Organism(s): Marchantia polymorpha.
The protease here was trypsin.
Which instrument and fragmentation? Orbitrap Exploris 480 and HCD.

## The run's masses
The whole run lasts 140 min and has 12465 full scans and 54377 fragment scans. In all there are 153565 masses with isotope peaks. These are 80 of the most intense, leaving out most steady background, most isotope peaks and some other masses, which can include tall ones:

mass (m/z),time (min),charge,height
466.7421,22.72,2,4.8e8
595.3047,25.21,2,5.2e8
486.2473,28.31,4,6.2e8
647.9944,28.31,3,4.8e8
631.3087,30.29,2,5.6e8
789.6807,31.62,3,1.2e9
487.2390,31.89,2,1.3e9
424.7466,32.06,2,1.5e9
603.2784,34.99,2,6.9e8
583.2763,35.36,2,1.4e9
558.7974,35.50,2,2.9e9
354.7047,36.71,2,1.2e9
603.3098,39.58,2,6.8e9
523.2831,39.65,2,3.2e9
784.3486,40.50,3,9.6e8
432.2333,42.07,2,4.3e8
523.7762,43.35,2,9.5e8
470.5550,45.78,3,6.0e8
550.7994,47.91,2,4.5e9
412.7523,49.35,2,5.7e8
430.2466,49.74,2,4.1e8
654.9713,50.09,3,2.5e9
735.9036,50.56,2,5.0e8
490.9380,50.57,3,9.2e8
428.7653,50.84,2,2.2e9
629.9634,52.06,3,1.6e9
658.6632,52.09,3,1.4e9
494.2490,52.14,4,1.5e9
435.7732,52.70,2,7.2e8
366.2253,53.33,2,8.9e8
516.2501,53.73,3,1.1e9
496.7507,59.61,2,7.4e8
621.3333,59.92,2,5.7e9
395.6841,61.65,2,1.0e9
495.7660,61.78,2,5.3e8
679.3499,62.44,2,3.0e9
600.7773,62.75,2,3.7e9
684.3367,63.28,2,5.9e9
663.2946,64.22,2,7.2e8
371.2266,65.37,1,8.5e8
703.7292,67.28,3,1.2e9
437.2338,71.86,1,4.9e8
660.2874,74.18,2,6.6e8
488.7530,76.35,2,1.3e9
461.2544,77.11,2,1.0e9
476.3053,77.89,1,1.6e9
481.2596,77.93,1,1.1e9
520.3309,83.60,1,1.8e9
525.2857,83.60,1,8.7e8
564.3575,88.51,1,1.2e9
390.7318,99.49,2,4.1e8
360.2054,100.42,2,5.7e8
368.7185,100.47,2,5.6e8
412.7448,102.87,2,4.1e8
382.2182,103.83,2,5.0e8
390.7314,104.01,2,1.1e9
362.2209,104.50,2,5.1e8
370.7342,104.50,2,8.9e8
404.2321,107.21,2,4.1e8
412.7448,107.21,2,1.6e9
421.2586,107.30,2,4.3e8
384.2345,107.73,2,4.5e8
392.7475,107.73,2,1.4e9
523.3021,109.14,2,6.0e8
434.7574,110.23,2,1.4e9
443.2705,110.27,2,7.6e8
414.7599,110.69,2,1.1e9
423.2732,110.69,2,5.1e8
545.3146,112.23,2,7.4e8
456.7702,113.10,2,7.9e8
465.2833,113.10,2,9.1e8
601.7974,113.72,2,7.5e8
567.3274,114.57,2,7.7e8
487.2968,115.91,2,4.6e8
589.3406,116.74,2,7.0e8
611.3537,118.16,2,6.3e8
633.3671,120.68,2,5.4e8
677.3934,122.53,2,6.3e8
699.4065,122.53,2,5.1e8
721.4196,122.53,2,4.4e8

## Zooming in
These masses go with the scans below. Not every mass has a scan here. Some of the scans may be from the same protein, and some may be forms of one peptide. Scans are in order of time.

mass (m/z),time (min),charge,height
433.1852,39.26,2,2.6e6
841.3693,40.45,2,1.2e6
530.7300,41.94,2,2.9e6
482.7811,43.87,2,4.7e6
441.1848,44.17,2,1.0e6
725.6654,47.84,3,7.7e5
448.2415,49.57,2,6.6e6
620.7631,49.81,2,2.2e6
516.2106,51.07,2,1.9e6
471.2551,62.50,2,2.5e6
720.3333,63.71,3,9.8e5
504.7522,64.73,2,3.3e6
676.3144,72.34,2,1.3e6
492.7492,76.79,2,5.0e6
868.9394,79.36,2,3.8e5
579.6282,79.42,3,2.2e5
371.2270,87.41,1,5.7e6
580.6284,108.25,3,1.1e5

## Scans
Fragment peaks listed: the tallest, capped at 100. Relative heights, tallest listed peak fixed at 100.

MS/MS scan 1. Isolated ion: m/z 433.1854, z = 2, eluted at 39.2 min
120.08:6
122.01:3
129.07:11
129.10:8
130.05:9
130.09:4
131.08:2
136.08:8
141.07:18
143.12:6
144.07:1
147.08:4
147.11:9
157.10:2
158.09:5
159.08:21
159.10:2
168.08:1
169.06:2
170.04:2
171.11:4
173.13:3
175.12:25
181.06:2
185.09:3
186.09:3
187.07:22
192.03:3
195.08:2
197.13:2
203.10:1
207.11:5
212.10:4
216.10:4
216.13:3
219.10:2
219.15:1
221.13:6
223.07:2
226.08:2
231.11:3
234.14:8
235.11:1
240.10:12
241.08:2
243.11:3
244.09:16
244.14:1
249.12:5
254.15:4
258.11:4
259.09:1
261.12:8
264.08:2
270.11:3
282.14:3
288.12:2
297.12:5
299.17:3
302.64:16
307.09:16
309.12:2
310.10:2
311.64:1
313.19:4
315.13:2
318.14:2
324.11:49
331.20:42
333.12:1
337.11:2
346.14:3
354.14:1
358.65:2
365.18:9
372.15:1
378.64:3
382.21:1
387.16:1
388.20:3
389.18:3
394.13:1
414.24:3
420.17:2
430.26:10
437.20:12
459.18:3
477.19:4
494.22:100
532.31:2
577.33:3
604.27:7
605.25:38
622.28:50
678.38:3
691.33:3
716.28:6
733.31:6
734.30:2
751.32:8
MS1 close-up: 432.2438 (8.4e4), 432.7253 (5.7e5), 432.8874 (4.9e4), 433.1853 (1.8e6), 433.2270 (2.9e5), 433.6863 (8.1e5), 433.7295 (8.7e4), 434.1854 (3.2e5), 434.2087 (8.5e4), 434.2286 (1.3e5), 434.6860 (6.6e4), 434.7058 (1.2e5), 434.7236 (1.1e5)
Peptide: GGEQGIC[Methylthio]R (prob. 99%)
Labelled peaks:
143.12 → internal GI-CO
158.09 → y1-NH3
159.08 → internal GE-CO
169.06 → internal GE-H2O
171.11 → internal GI
175.12 → y1
186.09 → internal QG
187.07 → internal GE
216.10 → a3
226.08 → b3-H2O
240.10 → internal EQ-H2O
244.09 → b3
258.11 → internal EQ
297.12 → internal GEQ-H2O
299.17 → internal QGI
307.09 → y2-NH3
311.64 → y5²⁺
315.13 → internal GEQ
324.11 → y2
354.14 → b4-H2O
372.15 → b4
420.17 → y3-NH3
437.20 → y3
477.19 → y4-NH3
494.22 → y4
605.25 → y5-NH3
622.28 → y5
733.31 → y6-H2O
751.32 → y6

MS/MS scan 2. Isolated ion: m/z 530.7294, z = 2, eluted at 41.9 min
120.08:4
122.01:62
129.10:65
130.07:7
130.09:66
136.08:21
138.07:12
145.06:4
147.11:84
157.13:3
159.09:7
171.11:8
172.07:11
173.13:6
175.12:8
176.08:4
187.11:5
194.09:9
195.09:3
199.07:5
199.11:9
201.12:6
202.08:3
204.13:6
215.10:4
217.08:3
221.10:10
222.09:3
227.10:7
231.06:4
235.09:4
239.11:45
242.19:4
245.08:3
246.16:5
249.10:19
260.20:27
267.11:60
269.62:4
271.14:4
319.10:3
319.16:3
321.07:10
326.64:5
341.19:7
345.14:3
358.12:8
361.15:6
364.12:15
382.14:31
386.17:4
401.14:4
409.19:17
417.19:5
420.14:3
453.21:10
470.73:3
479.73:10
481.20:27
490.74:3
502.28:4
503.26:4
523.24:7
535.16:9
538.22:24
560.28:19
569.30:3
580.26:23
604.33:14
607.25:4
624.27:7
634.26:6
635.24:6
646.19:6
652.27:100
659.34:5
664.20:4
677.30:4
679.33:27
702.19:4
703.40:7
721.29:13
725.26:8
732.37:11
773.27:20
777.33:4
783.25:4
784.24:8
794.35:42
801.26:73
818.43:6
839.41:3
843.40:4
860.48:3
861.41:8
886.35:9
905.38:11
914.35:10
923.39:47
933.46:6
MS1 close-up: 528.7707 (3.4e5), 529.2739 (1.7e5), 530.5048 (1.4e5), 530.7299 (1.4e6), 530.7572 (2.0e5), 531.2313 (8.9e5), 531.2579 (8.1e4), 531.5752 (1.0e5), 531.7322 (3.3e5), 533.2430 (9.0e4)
Peptide: HEDVGNC[Methylthio]LK (prob. 99%)
Labelled peaks:
129.10 → y1-H2O
130.09 → y1-NH3
147.11 → y1
172.07 → internal GN
187.11 → internal DV-CO
215.10 → internal DV
217.08 → internal ED-CO
239.11 → a2
242.19 → y2-H2O
245.08 → internal ED
249.10 → b2-H2O
260.20 → y2
267.11 → b2
269.62 → b5²⁺
271.14 → internal VGN
321.07 → internal GNC[Methylthio]
326.64 → b6²⁺
364.12 → b3-H2O
382.14 → b3
386.17 → internal DVGN
401.14 → b7²⁺
409.19 → y3
420.14 → internal VGNC[Methylthio]
453.21 → a4
481.20 → b4
523.24 → y4
538.22 → b5
580.26 → y5
624.27 → a6
634.26 → b6-H2O
635.24 → b6-NH3
652.27 → b6
679.33 → y6
773.27 → a7
777.33 → y7-NH3
783.25 → b7-H2O
784.24 → b7-NH3
794.35 → y7
801.26 → b7
886.35 → a8
905.38 → y8-H2O
914.35 → b8
923.39 → y8

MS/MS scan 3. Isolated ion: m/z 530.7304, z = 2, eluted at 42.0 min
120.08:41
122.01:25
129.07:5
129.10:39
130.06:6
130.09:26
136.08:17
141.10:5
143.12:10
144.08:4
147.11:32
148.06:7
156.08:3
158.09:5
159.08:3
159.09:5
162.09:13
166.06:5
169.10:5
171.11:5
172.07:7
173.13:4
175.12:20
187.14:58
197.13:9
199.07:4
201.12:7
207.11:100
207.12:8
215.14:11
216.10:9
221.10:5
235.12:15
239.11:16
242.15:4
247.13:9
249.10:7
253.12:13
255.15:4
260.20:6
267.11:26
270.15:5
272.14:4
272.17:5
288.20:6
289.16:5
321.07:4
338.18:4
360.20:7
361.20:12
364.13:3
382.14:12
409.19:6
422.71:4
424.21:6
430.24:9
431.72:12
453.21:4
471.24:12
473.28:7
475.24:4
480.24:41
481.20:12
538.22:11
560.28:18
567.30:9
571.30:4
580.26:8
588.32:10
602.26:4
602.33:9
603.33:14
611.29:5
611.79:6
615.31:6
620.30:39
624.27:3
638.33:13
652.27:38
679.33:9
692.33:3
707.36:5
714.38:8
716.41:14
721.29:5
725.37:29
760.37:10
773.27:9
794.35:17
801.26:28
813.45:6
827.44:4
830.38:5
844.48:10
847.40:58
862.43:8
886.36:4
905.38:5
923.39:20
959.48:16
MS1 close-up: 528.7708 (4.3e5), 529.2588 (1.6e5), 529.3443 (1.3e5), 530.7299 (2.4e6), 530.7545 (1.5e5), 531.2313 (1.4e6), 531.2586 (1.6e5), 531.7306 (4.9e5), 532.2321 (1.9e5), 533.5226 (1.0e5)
Same precursor as scan 2 and at about the same time. The peaks in common include scan 2's b7, y1, y2, y3, y5, y6, y7 and y8.
Peptide: HEDVGNC[Methylthio]LK (prob. 99%)
Labelled peaks:
129.10 → y1-H2O
130.09 → y1-NH3
147.11 → y1
239.11 → a2
249.10 → b2-H2O
260.20 → y2
267.11 → b2
321.07 → internal GNC[Methylthio]
364.13 → b3-H2O
382.14 → b3
409.19 → y3
453.21 → a4
481.20 → b4
538.22 → b5
580.26 → y5
624.27 → a6
652.27 → b6
679.33 → y6
773.27 → a7
794.35 → y7
801.26 → b7
905.38 → y8-H2O
923.39 → y8

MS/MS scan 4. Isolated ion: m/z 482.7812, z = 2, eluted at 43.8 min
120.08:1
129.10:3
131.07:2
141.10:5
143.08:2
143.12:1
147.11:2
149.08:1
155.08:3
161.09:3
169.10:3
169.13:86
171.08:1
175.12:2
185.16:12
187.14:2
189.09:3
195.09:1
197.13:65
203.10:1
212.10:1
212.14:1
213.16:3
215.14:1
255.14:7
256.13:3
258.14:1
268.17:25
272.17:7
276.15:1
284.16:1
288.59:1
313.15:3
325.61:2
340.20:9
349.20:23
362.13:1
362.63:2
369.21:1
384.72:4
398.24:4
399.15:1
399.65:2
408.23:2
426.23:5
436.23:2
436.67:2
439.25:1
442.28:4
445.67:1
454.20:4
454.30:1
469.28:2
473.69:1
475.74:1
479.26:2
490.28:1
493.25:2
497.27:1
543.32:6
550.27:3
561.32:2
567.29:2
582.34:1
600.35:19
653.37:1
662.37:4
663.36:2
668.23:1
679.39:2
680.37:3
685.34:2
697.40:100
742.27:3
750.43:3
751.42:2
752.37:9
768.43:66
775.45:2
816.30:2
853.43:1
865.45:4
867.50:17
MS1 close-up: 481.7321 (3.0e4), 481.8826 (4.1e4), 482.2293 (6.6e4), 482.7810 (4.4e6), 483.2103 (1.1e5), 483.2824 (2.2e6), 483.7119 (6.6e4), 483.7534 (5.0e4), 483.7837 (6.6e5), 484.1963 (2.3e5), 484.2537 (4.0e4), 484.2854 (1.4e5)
Peptide: PVAPGTGIPR (prob. 99%)
Labelled peaks:
141.10 → internal AP-CO
155.08 → internal PG
169.10 → internal AP
169.13 → a2
175.12 → y1
197.13 → b2
255.14 → y2-NH3
256.13 → internal PGT
268.17 → b3
272.17 → y2
313.15 → internal PGTG
340.20 → y7-H2O²⁺
349.20 → y7²⁺
369.21 → internal TGIP
384.72 → y8²⁺
426.23 → internal PGTGI
442.28 → y4
543.32 → y5
582.34 → y6-H2O
600.35 → y6
679.39 → y7-H2O
680.37 → y7-NH3
697.40 → y7
750.43 → y8-H2O
751.42 → y8-NH3
768.43 → y8
867.50 → y9

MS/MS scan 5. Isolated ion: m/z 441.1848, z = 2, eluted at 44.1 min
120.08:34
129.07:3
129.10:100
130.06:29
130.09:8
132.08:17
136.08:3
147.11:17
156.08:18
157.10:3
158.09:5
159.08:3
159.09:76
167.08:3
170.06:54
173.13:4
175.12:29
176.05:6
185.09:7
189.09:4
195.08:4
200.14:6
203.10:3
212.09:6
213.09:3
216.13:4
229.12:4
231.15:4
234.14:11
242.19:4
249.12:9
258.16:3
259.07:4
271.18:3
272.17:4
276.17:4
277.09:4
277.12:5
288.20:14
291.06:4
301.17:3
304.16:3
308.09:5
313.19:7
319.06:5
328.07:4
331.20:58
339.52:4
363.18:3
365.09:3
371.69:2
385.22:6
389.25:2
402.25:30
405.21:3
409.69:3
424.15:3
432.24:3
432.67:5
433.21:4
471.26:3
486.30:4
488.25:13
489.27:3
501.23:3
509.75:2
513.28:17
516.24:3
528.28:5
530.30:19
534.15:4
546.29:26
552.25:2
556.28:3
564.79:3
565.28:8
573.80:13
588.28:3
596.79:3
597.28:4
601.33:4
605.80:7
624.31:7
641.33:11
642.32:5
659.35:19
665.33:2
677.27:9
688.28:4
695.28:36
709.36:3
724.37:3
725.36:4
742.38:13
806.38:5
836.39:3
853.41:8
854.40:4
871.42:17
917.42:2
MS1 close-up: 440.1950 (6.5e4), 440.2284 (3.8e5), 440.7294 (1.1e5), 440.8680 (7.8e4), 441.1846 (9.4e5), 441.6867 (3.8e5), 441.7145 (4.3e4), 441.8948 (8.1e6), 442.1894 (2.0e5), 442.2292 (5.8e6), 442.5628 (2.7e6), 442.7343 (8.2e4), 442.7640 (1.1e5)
Peptide: WC[Methylthio]GGTPSK (prob. 99%)
Labelled peaks:
129.10 → y1-H2O
130.09 → y1-NH3
147.11 → y1
159.09 → imm. W
216.13 → y2-H2O
234.14 → y2
308.09 → a2
313.19 → y3-H2O
331.20 → y3
365.09 → internal C[Methylthio]GGT
432.24 → y4
432.67 → prec-NH3²⁺
471.26 → y5-H2O
489.27 → y5
528.28 → y6-H2O
546.29 → y6
677.27 → y7-H2O
695.28 → y7

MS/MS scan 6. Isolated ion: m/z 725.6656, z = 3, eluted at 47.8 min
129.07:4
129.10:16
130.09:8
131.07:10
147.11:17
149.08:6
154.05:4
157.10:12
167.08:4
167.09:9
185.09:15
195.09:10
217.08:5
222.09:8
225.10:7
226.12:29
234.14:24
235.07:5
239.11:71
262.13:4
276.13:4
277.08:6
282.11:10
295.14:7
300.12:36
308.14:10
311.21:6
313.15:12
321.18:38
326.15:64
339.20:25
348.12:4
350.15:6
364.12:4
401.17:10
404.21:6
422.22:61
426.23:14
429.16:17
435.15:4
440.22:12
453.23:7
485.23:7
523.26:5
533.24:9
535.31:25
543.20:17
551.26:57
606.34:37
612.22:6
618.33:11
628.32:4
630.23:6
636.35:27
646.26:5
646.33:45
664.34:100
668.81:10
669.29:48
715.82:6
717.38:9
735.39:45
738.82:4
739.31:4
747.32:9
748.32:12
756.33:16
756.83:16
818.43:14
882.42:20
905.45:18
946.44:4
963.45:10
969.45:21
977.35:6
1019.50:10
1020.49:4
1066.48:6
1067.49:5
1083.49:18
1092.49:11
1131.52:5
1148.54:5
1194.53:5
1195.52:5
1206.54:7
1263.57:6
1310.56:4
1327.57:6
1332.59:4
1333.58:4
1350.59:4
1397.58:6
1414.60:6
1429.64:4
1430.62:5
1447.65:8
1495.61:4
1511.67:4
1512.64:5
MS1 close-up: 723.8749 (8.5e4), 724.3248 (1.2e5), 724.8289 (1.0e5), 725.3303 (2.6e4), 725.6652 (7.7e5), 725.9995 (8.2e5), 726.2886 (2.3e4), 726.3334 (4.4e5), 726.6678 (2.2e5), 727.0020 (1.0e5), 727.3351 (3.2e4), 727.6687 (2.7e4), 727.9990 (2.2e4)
Peptide: THSPQLPSDENSM[Oxidation]EALTSSK (prob. 99%)
Labelled peaks:
129.10 → y1-H2O
130.09 → y1-NH3
147.11 → y1
157.10 → internal SP-CO
167.08 → internal SP-H2O
185.09 → internal SP
225.10 → internal HS
226.12 → internal PQ
234.14 → y2
235.07 → internal SM[Oxidation]
239.11 → b2
276.13 → b5²⁺
277.08 → internal M[Oxidation]E
282.11 → internal PSD-H2O
295.14 → internal SPQ-H2O
300.12 → internal PSD
308.14 → b3-H2O
313.15 → internal SPQ
321.18 → y3
326.15 → b3
339.20 → internal PQL
348.12 → internal M[Oxidation]EA
364.12 → internal SM[Oxidation]E
404.21 → y4-H2O
422.22 → y4
426.23 → internal SPQL
429.16 → internal PSDE
435.15 → internal SM[Oxidation]EA
453.23 → y9-CH4SO²⁺
485.23 → y9²⁺
523.26 → a5
533.24 → b5-H2O
535.31 → y5
543.20 → internal PSDEN
551.26 → b5
606.34 → y6
630.23 → internal PSDENS
636.35 → a6
646.33 → b6-H2O
664.34 → b6
717.38 → y7-H2O
735.39 → y7
747.32 → y14-H2O²⁺
756.33 → y14²⁺
756.83 → y14²⁺+i
818.43 → y8-CH4SO
882.42 → y8
905.45 → y9-CH4SO
963.45 → b9
969.45 → y9
1019.50 → y10-CH4SO
1066.48 → y10-NH3
1083.49 → y10
1092.49 → b10
1148.54 → y11-CH4SO
1194.53 → y11-H2O
1195.52 → y11-NH3
1206.54 → b11
1263.57 → y12-CH4SO
1327.57 → y12
1350.59 → y13-CH4SO
1397.58 → y13-NH3
1414.60 → y13
1447.65 → y14-CH4SO

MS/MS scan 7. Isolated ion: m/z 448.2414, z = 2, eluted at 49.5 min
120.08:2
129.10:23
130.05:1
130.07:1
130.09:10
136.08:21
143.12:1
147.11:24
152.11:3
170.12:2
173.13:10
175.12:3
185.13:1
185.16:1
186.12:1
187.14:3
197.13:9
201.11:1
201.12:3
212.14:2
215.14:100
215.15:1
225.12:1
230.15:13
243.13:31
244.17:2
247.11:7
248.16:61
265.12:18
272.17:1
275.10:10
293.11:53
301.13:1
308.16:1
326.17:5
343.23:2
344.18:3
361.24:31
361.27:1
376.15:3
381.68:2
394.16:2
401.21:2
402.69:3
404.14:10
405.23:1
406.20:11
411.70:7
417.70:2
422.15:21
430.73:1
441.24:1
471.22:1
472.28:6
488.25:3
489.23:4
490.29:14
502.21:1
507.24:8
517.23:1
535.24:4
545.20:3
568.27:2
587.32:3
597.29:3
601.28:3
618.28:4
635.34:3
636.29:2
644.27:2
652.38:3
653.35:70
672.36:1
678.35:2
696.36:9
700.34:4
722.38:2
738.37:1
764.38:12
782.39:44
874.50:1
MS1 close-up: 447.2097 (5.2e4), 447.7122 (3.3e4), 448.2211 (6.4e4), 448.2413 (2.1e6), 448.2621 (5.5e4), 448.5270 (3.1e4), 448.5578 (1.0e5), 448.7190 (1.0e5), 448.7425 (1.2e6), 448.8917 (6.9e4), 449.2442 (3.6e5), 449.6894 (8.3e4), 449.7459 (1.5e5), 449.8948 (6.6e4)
Peptide: LEYEITK (prob. 99%)
Labelled peaks:
129.10 → y1-H2O
130.09 → y1-NH3
136.08 → imm. Y
147.11 → y1
215.14 → a2
225.12 → b2-H2O
230.15 → y2-H2O
243.13 → b2
248.16 → y2
265.12 → internal EY-CO
275.10 → internal EY-H2O
293.11 → internal EY
326.17 → internal EIT-H2O
343.23 → y3-H2O
344.18 → internal EIT
361.24 → y3
404.14 → internal EYE-H2O
406.20 → b3
422.15 → internal EYE
472.28 → y4-H2O
490.29 → y4
507.24 → a4
517.23 → b4-H2O
535.24 → b4
635.34 → y5-H2O
653.35 → y5
764.38 → y6-H2O
782.39 → y6

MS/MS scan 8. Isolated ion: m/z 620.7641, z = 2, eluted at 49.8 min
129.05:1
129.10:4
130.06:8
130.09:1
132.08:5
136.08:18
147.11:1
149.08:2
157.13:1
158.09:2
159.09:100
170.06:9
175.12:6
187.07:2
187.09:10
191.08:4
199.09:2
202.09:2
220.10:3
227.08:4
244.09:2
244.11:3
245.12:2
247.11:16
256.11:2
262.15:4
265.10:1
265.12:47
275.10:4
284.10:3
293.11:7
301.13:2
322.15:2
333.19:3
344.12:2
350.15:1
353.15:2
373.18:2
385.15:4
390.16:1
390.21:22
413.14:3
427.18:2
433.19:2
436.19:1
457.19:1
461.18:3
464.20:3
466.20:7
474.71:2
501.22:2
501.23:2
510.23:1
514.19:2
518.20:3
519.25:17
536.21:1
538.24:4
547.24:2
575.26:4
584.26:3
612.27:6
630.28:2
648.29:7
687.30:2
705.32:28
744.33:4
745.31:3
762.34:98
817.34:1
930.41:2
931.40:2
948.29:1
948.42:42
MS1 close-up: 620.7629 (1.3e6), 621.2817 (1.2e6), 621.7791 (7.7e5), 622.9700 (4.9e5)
Peptide: EYWGGEEGASR (prob. 99%)
Labelled peaks:
136.08 → imm. Y
158.09 → y1-NH3
159.09 → imm. W
175.12 → y1
187.07 → internal GE
244.09 → internal GGE
244.11 → internal WG
245.12 → y2-NH3
262.15 → y2
265.12 → a2
275.10 → b2-H2O
293.11 → b2
301.13 → internal WGG
322.15 → internal YW-CO
333.19 → y3
350.15 → internal YW
373.18 → y4-NH3
390.21 → y4
461.18 → b3-H2O
466.20 → y9-NH3²⁺
474.71 → y9²⁺
518.20 → b4-H2O
519.25 → y5
536.21 → b4
547.24 → y10-H2O²⁺
630.28 → y6-H2O
648.29 → y6
687.30 → y7-H2O
705.32 → y7
744.33 → y8-H2O
745.31 → y8-NH3
762.34 → y8
930.41 → y9-H2O
931.40 → y9-NH3
948.42 → y9

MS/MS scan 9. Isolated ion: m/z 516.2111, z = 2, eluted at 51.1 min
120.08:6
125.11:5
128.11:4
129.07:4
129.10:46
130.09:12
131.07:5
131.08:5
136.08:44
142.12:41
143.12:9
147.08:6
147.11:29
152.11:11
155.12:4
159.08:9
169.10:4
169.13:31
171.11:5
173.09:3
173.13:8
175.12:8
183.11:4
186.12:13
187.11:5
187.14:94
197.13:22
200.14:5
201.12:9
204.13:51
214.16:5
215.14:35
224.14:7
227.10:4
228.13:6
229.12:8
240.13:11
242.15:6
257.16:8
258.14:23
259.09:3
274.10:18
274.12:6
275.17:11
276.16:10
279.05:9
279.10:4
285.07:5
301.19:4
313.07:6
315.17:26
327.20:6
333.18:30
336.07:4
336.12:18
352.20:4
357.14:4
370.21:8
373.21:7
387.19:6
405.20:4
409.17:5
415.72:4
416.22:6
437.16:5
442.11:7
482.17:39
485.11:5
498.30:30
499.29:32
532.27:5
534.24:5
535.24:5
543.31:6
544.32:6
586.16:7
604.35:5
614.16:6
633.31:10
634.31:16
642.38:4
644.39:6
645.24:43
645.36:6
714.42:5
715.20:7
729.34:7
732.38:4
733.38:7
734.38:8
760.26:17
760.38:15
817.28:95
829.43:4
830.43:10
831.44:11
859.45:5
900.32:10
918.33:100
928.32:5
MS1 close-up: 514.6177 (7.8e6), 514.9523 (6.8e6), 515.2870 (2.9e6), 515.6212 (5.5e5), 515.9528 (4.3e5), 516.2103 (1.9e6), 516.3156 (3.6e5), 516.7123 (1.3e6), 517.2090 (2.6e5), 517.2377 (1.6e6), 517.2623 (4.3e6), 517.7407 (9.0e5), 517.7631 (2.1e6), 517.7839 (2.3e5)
Peptide: ITGDYC[Methylthio]EGK (prob. 99%)
Labelled peaks:
129.10 → y1-H2O
130.09 → y1-NH3
131.08 → internal TG-CO
136.08 → imm. Y
147.11 → y1
159.08 → internal TG
186.12 → y2-H2O
187.11 → y2-NH3
187.14 → a2
197.13 → b2-H2O
204.13 → y2
215.14 → b2
274.10 → internal TGD
279.05 → internal C[Methylthio]E
279.10 → internal DY
285.07 → internal YC[Methylthio]-CO
313.07 → internal YC[Methylthio]
315.17 → y3-H2O
333.18 → y3
336.07 → internal C[Methylthio]EG
336.12 → internal GDY
387.19 → b4
437.16 → internal TGDY
442.11 → internal YC[Methylthio]E
482.17 → y4
485.11 → internal GDYC[Methylthio]
645.24 → y5
760.26 → y6
817.28 → y7
900.32 → y8-H2O
918.33 → y8

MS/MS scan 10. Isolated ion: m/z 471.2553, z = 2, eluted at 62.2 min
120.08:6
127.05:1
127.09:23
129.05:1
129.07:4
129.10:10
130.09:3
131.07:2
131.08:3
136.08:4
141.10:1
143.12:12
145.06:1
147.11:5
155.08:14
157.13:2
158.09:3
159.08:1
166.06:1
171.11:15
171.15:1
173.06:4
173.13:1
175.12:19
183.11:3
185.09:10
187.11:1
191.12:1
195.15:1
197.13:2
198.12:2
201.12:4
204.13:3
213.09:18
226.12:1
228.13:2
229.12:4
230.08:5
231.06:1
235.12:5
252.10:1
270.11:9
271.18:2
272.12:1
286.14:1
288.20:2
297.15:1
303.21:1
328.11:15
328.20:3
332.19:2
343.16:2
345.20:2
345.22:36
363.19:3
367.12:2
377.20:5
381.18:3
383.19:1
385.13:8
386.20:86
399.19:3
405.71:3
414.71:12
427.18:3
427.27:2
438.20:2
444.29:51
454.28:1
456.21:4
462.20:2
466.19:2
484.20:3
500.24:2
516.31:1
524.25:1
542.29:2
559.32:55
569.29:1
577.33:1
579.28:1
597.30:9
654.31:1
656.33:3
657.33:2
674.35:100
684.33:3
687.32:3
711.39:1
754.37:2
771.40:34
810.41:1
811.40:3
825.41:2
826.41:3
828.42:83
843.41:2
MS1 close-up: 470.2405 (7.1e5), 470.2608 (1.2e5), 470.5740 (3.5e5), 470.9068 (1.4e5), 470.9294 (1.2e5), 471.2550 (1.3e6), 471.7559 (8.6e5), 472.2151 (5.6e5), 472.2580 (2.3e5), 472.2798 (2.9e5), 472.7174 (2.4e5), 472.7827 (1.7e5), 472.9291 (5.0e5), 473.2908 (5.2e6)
Peptide: LGPDDVGLR (prob. 99%)
Labelled peaks:
127.09 → internal GP-CO
143.12 → a2
155.08 → internal GP
158.09 → y1-NH3
171.11 → b2
175.12 → y1
185.09 → internal PD-CO
213.09 → internal PD
231.06 → internal DD
270.11 → internal GPD
271.18 → y2-NH3
272.12 → internal DVG
288.20 → y2
328.11 → internal PDD
328.20 → y3-NH3
345.22 → y3
377.20 → y7-H2O²⁺
383.19 → b4
385.13 → internal GPDD
386.20 → y7²⁺
405.71 → y8-H2O²⁺
414.71 → y8²⁺
427.18 → internal PDDV
427.27 → y4-NH3
444.29 → y4
484.20 → internal PDDVG
542.29 → y5-NH3
559.32 → y5
654.31 → b7
656.33 → y6-H2O
674.35 → y6
754.37 → y7-NH3
771.40 → y7
810.41 → y8-H2O
828.42 → y8

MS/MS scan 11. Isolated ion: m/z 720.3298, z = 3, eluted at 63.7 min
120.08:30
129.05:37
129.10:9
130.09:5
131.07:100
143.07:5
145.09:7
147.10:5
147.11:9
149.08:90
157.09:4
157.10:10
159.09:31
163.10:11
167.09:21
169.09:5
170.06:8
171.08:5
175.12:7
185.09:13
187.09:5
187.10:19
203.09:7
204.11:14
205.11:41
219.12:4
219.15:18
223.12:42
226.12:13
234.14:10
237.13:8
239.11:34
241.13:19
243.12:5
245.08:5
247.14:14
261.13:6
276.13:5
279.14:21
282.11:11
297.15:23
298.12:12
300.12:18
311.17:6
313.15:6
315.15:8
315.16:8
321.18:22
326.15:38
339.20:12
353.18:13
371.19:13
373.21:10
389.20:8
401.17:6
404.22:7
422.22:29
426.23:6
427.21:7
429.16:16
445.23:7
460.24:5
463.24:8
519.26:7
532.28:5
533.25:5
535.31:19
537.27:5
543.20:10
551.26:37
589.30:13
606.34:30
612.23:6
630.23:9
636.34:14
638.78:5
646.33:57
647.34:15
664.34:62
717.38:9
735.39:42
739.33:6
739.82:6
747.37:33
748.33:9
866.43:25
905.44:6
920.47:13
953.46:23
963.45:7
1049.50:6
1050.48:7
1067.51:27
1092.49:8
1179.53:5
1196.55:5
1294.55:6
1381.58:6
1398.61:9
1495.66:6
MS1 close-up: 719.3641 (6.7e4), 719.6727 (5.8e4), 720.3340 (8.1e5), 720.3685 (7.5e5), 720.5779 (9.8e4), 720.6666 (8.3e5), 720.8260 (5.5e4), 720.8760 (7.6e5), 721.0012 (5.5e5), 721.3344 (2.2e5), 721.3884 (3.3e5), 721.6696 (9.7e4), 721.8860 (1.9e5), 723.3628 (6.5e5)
Relative to scan 6, the neutral mass is about 16.01 Da lighter. Shared peaks include that scan's b10, y1, y2, y3, y4, y5, y6 and y7. Shifted by that mass, divided by the ion's charge: scan 6's y8 to 866.43, y9 to 953.46, y10 to 1067.51, y13 to 1398.61, y14²⁺ to 748.33.
Peptide: THSPQLPSDENSMEALTSSK (prob. 90%)
Labelled peaks:
129.10 → y1-H2O
130.09 → y1-NH3
147.11 → y1
234.14 → y2
239.11 → b2
276.13 → b5²⁺
282.11 → internal PSD-H2O
300.12 → internal PSD
313.15 → internal SPQ
321.18 → y3
326.15 → b3
339.20 → internal PQL
373.21 → internal ALTS
389.20 → internal LTSS
422.22 → y4
426.23 → internal SPQL
429.16 → internal PSDE
533.25 → b5-H2O
535.31 → y5
543.20 → internal PSDEN
551.26 → b5
606.34 → y6
630.23 → internal PSDENS
636.34 → a6
646.33 → b6-H2O
664.34 → b6
717.38 → y7-H2O
735.39 → y7
739.33 → y14-H2O²⁺
739.82 → y14-NH3²⁺
748.33 → y14²⁺
866.43 → y8
953.46 → y9
963.45 → b9
1049.50 → y10-H2O
1050.48 → y10-NH3
1067.51 → y10
1092.49 → b10
1179.53 → y11-NH3
1196.55 → y11
1294.55 → y12-NH3
1381.58 → y13-NH3
1398.61 → y13
1495.66 → y14

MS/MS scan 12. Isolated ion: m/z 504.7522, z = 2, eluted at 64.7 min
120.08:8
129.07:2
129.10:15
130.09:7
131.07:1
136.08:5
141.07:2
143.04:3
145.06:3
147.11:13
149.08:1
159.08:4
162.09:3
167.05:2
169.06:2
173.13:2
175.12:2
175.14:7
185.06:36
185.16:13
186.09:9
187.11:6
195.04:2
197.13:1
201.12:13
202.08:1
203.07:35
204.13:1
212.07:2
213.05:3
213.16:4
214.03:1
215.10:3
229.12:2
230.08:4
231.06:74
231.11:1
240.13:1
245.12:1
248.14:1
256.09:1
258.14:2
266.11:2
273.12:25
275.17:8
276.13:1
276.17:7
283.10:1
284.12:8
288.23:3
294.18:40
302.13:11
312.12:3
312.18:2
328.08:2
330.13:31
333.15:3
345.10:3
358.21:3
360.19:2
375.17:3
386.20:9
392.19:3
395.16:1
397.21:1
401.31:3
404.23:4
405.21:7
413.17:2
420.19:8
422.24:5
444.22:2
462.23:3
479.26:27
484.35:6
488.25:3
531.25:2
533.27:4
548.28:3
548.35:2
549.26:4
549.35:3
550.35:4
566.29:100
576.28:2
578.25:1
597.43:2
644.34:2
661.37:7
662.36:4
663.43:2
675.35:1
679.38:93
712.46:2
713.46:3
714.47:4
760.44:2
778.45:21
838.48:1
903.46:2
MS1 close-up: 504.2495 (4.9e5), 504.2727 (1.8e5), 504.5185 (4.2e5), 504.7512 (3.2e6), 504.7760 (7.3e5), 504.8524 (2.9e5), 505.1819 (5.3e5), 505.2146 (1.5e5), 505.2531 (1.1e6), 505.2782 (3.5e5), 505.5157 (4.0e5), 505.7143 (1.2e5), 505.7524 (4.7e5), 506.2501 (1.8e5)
Peptide: DDVLSGQFK (prob. 99%)
Labelled peaks:
120.08 → imm. F
129.10 → y1-H2O
130.09 → y1-NH3
145.06 → internal SG
147.11 → y1
173.13 → internal LS-CO
185.16 → internal VL-CO
186.09 → internal GQ
187.11 → internal DV-CO
201.12 → internal LS
203.07 → a2
213.05 → b2-H2O
213.16 → internal VL
215.10 → internal DV
231.06 → b2
240.13 → y4²⁺
248.14 → internal QF-CO
258.14 → internal LSG
273.12 → internal SGQ
276.13 → internal QF
276.17 → y2-H2O
294.18 → y2
302.13 → a3
312.12 → b3-H2O
330.13 → b3
333.15 → internal GQF
386.20 → internal LSGQ
404.23 → y3-H2O
405.21 → y3-NH3
420.19 → internal SGQF
422.24 → y3
462.23 → y4-NH3
479.26 → y4
548.28 → y5-H2O
549.26 → y5-NH3
566.29 → y5
661.37 → y6-H2O
679.38 → y6
760.44 → y7-H2O
778.45 → y7

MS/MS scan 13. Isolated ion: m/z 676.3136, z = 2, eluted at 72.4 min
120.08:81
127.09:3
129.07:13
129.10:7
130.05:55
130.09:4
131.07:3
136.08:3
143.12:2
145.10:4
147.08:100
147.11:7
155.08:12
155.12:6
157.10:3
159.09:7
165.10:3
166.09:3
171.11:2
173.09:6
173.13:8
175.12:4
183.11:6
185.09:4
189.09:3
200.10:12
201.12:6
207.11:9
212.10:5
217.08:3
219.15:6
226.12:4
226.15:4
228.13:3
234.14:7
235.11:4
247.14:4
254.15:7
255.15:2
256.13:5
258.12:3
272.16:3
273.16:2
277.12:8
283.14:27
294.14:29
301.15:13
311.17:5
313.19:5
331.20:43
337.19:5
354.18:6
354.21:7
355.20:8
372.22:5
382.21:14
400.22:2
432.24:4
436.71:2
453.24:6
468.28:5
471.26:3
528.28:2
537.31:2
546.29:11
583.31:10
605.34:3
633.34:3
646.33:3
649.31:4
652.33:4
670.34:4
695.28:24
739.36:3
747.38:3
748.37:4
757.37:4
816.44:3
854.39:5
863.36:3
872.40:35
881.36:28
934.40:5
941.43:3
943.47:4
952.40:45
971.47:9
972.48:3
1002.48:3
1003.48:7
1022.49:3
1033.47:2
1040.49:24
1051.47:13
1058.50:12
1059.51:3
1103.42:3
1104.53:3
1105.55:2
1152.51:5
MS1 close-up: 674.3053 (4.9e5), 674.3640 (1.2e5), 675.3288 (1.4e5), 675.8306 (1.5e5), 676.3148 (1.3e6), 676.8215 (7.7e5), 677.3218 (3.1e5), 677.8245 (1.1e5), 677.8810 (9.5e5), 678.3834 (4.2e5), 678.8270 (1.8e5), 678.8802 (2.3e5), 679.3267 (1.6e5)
Against scan 5, this peptide measures about 470.26 Da heavier. Shared peaks include that scan's y1, y2, y3, y4, y6 and y7.
Peptide: GAATVAWC[Methylthio]GGTPSK (prob. 90%)
Labelled peaks:
129.07 → b2
129.10 → y1-H2O
130.09 → y1-NH3
147.11 → y1
159.09 → imm. W
200.10 → b3
234.14 → y2
254.15 → internal ATV-H2O
256.13 → internal GTP
272.16 → internal ATV
273.16 → a4
283.14 → b4-H2O
301.15 → b4
313.19 → y3-H2O
331.20 → y3
372.22 → a5
382.21 → b5-H2O
400.22 → b5
432.24 → y4
453.24 → b6-H2O
471.26 → b6
528.28 → y6-H2O
546.29 → y6
695.28 → y7
881.36 → y8
952.40 → y9
1051.47 → y10
1152.51 → y11

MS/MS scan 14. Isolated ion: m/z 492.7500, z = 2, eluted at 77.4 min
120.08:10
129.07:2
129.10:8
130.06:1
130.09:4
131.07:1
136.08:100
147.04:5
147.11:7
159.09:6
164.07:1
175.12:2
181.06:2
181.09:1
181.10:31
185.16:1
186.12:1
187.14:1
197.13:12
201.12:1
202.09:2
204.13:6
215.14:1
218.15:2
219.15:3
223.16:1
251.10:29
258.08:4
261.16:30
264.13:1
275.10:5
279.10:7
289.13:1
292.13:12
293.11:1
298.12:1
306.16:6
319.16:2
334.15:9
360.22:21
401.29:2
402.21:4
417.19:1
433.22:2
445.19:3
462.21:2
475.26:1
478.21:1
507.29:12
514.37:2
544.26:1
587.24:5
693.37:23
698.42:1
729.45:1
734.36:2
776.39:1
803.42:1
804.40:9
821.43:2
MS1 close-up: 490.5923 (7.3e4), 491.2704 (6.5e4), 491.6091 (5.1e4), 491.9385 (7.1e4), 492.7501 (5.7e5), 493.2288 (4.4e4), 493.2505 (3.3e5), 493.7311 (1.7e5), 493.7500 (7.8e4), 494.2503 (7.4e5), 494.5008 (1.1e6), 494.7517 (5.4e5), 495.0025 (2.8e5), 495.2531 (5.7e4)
Peptide: YQWFVGGK (prob. 99%)
Labelled peaks:
120.08 → imm. F
129.10 → y1-H2O
130.09 → y1-NH3
136.08 → imm. Y
147.11 → y1
159.09 → imm. W
186.12 → y2-H2O
204.13 → y2
261.16 → y3
264.13 → a2
275.10 → b2-NH3
292.13 → b2
306.16 → internal WF-CO
334.15 → internal WF
360.22 → y4
433.22 → internal WFV
462.21 → internal QWF
478.21 → b3
507.29 → y5
693.37 → y6
804.40 → y7-NH3
821.43 → y7

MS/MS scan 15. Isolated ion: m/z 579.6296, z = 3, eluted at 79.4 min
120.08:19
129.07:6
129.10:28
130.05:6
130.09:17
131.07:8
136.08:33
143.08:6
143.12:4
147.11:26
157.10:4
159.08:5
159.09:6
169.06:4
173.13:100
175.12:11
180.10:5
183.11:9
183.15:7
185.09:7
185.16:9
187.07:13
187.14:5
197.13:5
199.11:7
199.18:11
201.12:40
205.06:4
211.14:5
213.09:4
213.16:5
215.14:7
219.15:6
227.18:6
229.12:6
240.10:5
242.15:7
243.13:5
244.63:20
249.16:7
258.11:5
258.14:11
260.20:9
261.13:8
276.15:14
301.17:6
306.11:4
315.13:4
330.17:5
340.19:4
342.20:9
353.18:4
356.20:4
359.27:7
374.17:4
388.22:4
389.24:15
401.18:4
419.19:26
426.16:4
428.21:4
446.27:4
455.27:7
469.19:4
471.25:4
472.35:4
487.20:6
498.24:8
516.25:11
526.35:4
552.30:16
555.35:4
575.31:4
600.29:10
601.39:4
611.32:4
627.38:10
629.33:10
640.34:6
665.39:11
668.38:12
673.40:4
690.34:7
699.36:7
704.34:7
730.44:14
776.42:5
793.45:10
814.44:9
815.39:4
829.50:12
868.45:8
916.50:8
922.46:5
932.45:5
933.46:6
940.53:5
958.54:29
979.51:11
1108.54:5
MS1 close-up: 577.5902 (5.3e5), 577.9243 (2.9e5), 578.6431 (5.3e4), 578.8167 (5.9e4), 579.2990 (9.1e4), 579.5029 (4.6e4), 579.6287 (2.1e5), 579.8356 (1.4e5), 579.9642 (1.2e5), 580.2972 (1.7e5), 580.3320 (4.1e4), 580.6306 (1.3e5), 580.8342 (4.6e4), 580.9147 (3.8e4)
Peptide: IM[Oxidation]GTPIEGEQLYLEK (prob. 99%)
Labelled peaks:
129.10 → y1-H2O
130.09 → y1-NH3
136.08 → imm. Y
147.11 → y1
197.13 → b2-CH4SO
258.14 → y2-H2O
261.13 → b2
276.15 → y2
306.11 → internal M[Oxidation]GT
315.13 → internal GEQ
340.19 → internal PIE
388.22 → y6-H2O²⁺
389.24 → y3
401.18 → b4-H2O
419.19 → b4
428.21 → internal GEQL
498.24 → b5-H2O
516.25 → b5
552.30 → y4
611.32 → y10²⁺
629.33 → b6
665.39 → y5
776.42 → y6-NH3
793.45 → y6
815.39 → b8
979.51 → y8
1108.54 → y9

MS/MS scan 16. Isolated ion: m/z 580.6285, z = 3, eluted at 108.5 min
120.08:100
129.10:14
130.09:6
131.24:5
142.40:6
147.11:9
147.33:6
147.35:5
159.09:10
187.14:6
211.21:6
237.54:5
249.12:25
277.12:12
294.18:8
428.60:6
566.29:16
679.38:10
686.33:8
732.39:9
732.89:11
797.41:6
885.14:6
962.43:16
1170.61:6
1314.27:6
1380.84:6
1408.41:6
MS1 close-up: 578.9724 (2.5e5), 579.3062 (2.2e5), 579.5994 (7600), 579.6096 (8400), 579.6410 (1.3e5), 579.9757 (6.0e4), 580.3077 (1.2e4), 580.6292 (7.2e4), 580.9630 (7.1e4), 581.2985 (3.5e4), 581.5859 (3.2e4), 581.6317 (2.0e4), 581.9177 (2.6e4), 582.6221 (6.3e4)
Against scan 12, this peptide measures about 731.37 Da heavier. The peaks in common include scan 12's y1, y2, y5 and y6. Moved by the same mass: that scan's b2 to 962.43 (b7 here).
Peptide: FEWLRDDVLSGQFK (prob. 98%)
Labelled peaks:
120.08 → imm. F
129.10 → y1-H2O
130.09 → y1-NH3
147.11 → y1
159.09 → imm. W
249.12 → a2
277.12 → b2
294.18 → y2
566.29 → y5
679.38 → y6
732.39 → b5
962.43 → b7

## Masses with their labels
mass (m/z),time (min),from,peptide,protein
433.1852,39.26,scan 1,GGEQGIC[Methylthio]R,Ig-like domain-containing protein (A0A2R6XCJ3)
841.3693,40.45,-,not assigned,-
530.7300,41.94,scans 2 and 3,HEDVGNC[Methylthio]LK,Ig-like domain-containing protein (A0A2R6XCJ3)
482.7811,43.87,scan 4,PVAPGTGIPR,Ig-like domain-containing protein (A0A2R6XCJ3)
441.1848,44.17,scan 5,WC[Methylthio]GGTPSK,Ig-like domain-containing protein (A0A2R6XCJ3)
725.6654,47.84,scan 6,THSPQLPSDENSM[Oxidation]EALTSSK,Ig-like domain-containing protein (A0A2R6XCJ3)
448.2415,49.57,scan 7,LEYEITK,Ig-like domain-containing protein (A0A2R6XCJ3)
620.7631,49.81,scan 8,EYWGGEEGASR,Ig-like domain-containing protein (A0A2R6XCJ3)
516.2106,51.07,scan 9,ITGDYC[Methylthio]EGK,Ig-like domain-containing protein (A0A2R6XCJ3)
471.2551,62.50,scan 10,LGPDDVGLR,Ig-like domain-containing protein (A0A2R6XCJ3)
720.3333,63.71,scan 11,THSPQLPSDENSMEALTSSK,Ig-like domain-containing protein (A0A2R6XCJ3)
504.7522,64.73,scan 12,DDVLSGQFK,Ig-like domain-containing protein (A0A2R6XCJ3)
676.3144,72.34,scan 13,GAATVAWC[Methylthio]GGTPSK,Ig-like domain-containing protein (A0A2R6XCJ3)
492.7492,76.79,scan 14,YQWFVGGK,Ig-like domain-containing protein (A0A2R6XCJ3)
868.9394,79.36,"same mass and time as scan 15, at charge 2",IM[Oxidation]GTPIEGEQLYLEK,Ig-like domain-containing protein (A0A2R6XCJ3)
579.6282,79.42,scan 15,IM[Oxidation]GTPIEGEQLYLEK,Ig-like domain-containing protein (A0A2R6XCJ3)
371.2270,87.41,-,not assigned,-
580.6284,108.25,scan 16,FEWLRDDVLSGQFK,Ig-like domain-containing protein (A0A2R6XCJ3)

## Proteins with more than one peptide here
- Scans 1, 2, 3, 4, 5, 6, 7, 8, 9, 10, 11, 12, 13, 14, 15 and 16: 14 peptides of Ig-like domain-containing protein (MARPO_0023s0068, A0A2R6XCJ3). These scans cover residues 710-717, 737-745, 766-775, 793-806, 904-917, 928-936, 1004-1023, 1076-1084, 1124-1130, 1174-1199 and 1288-1295 of its 1885 residues.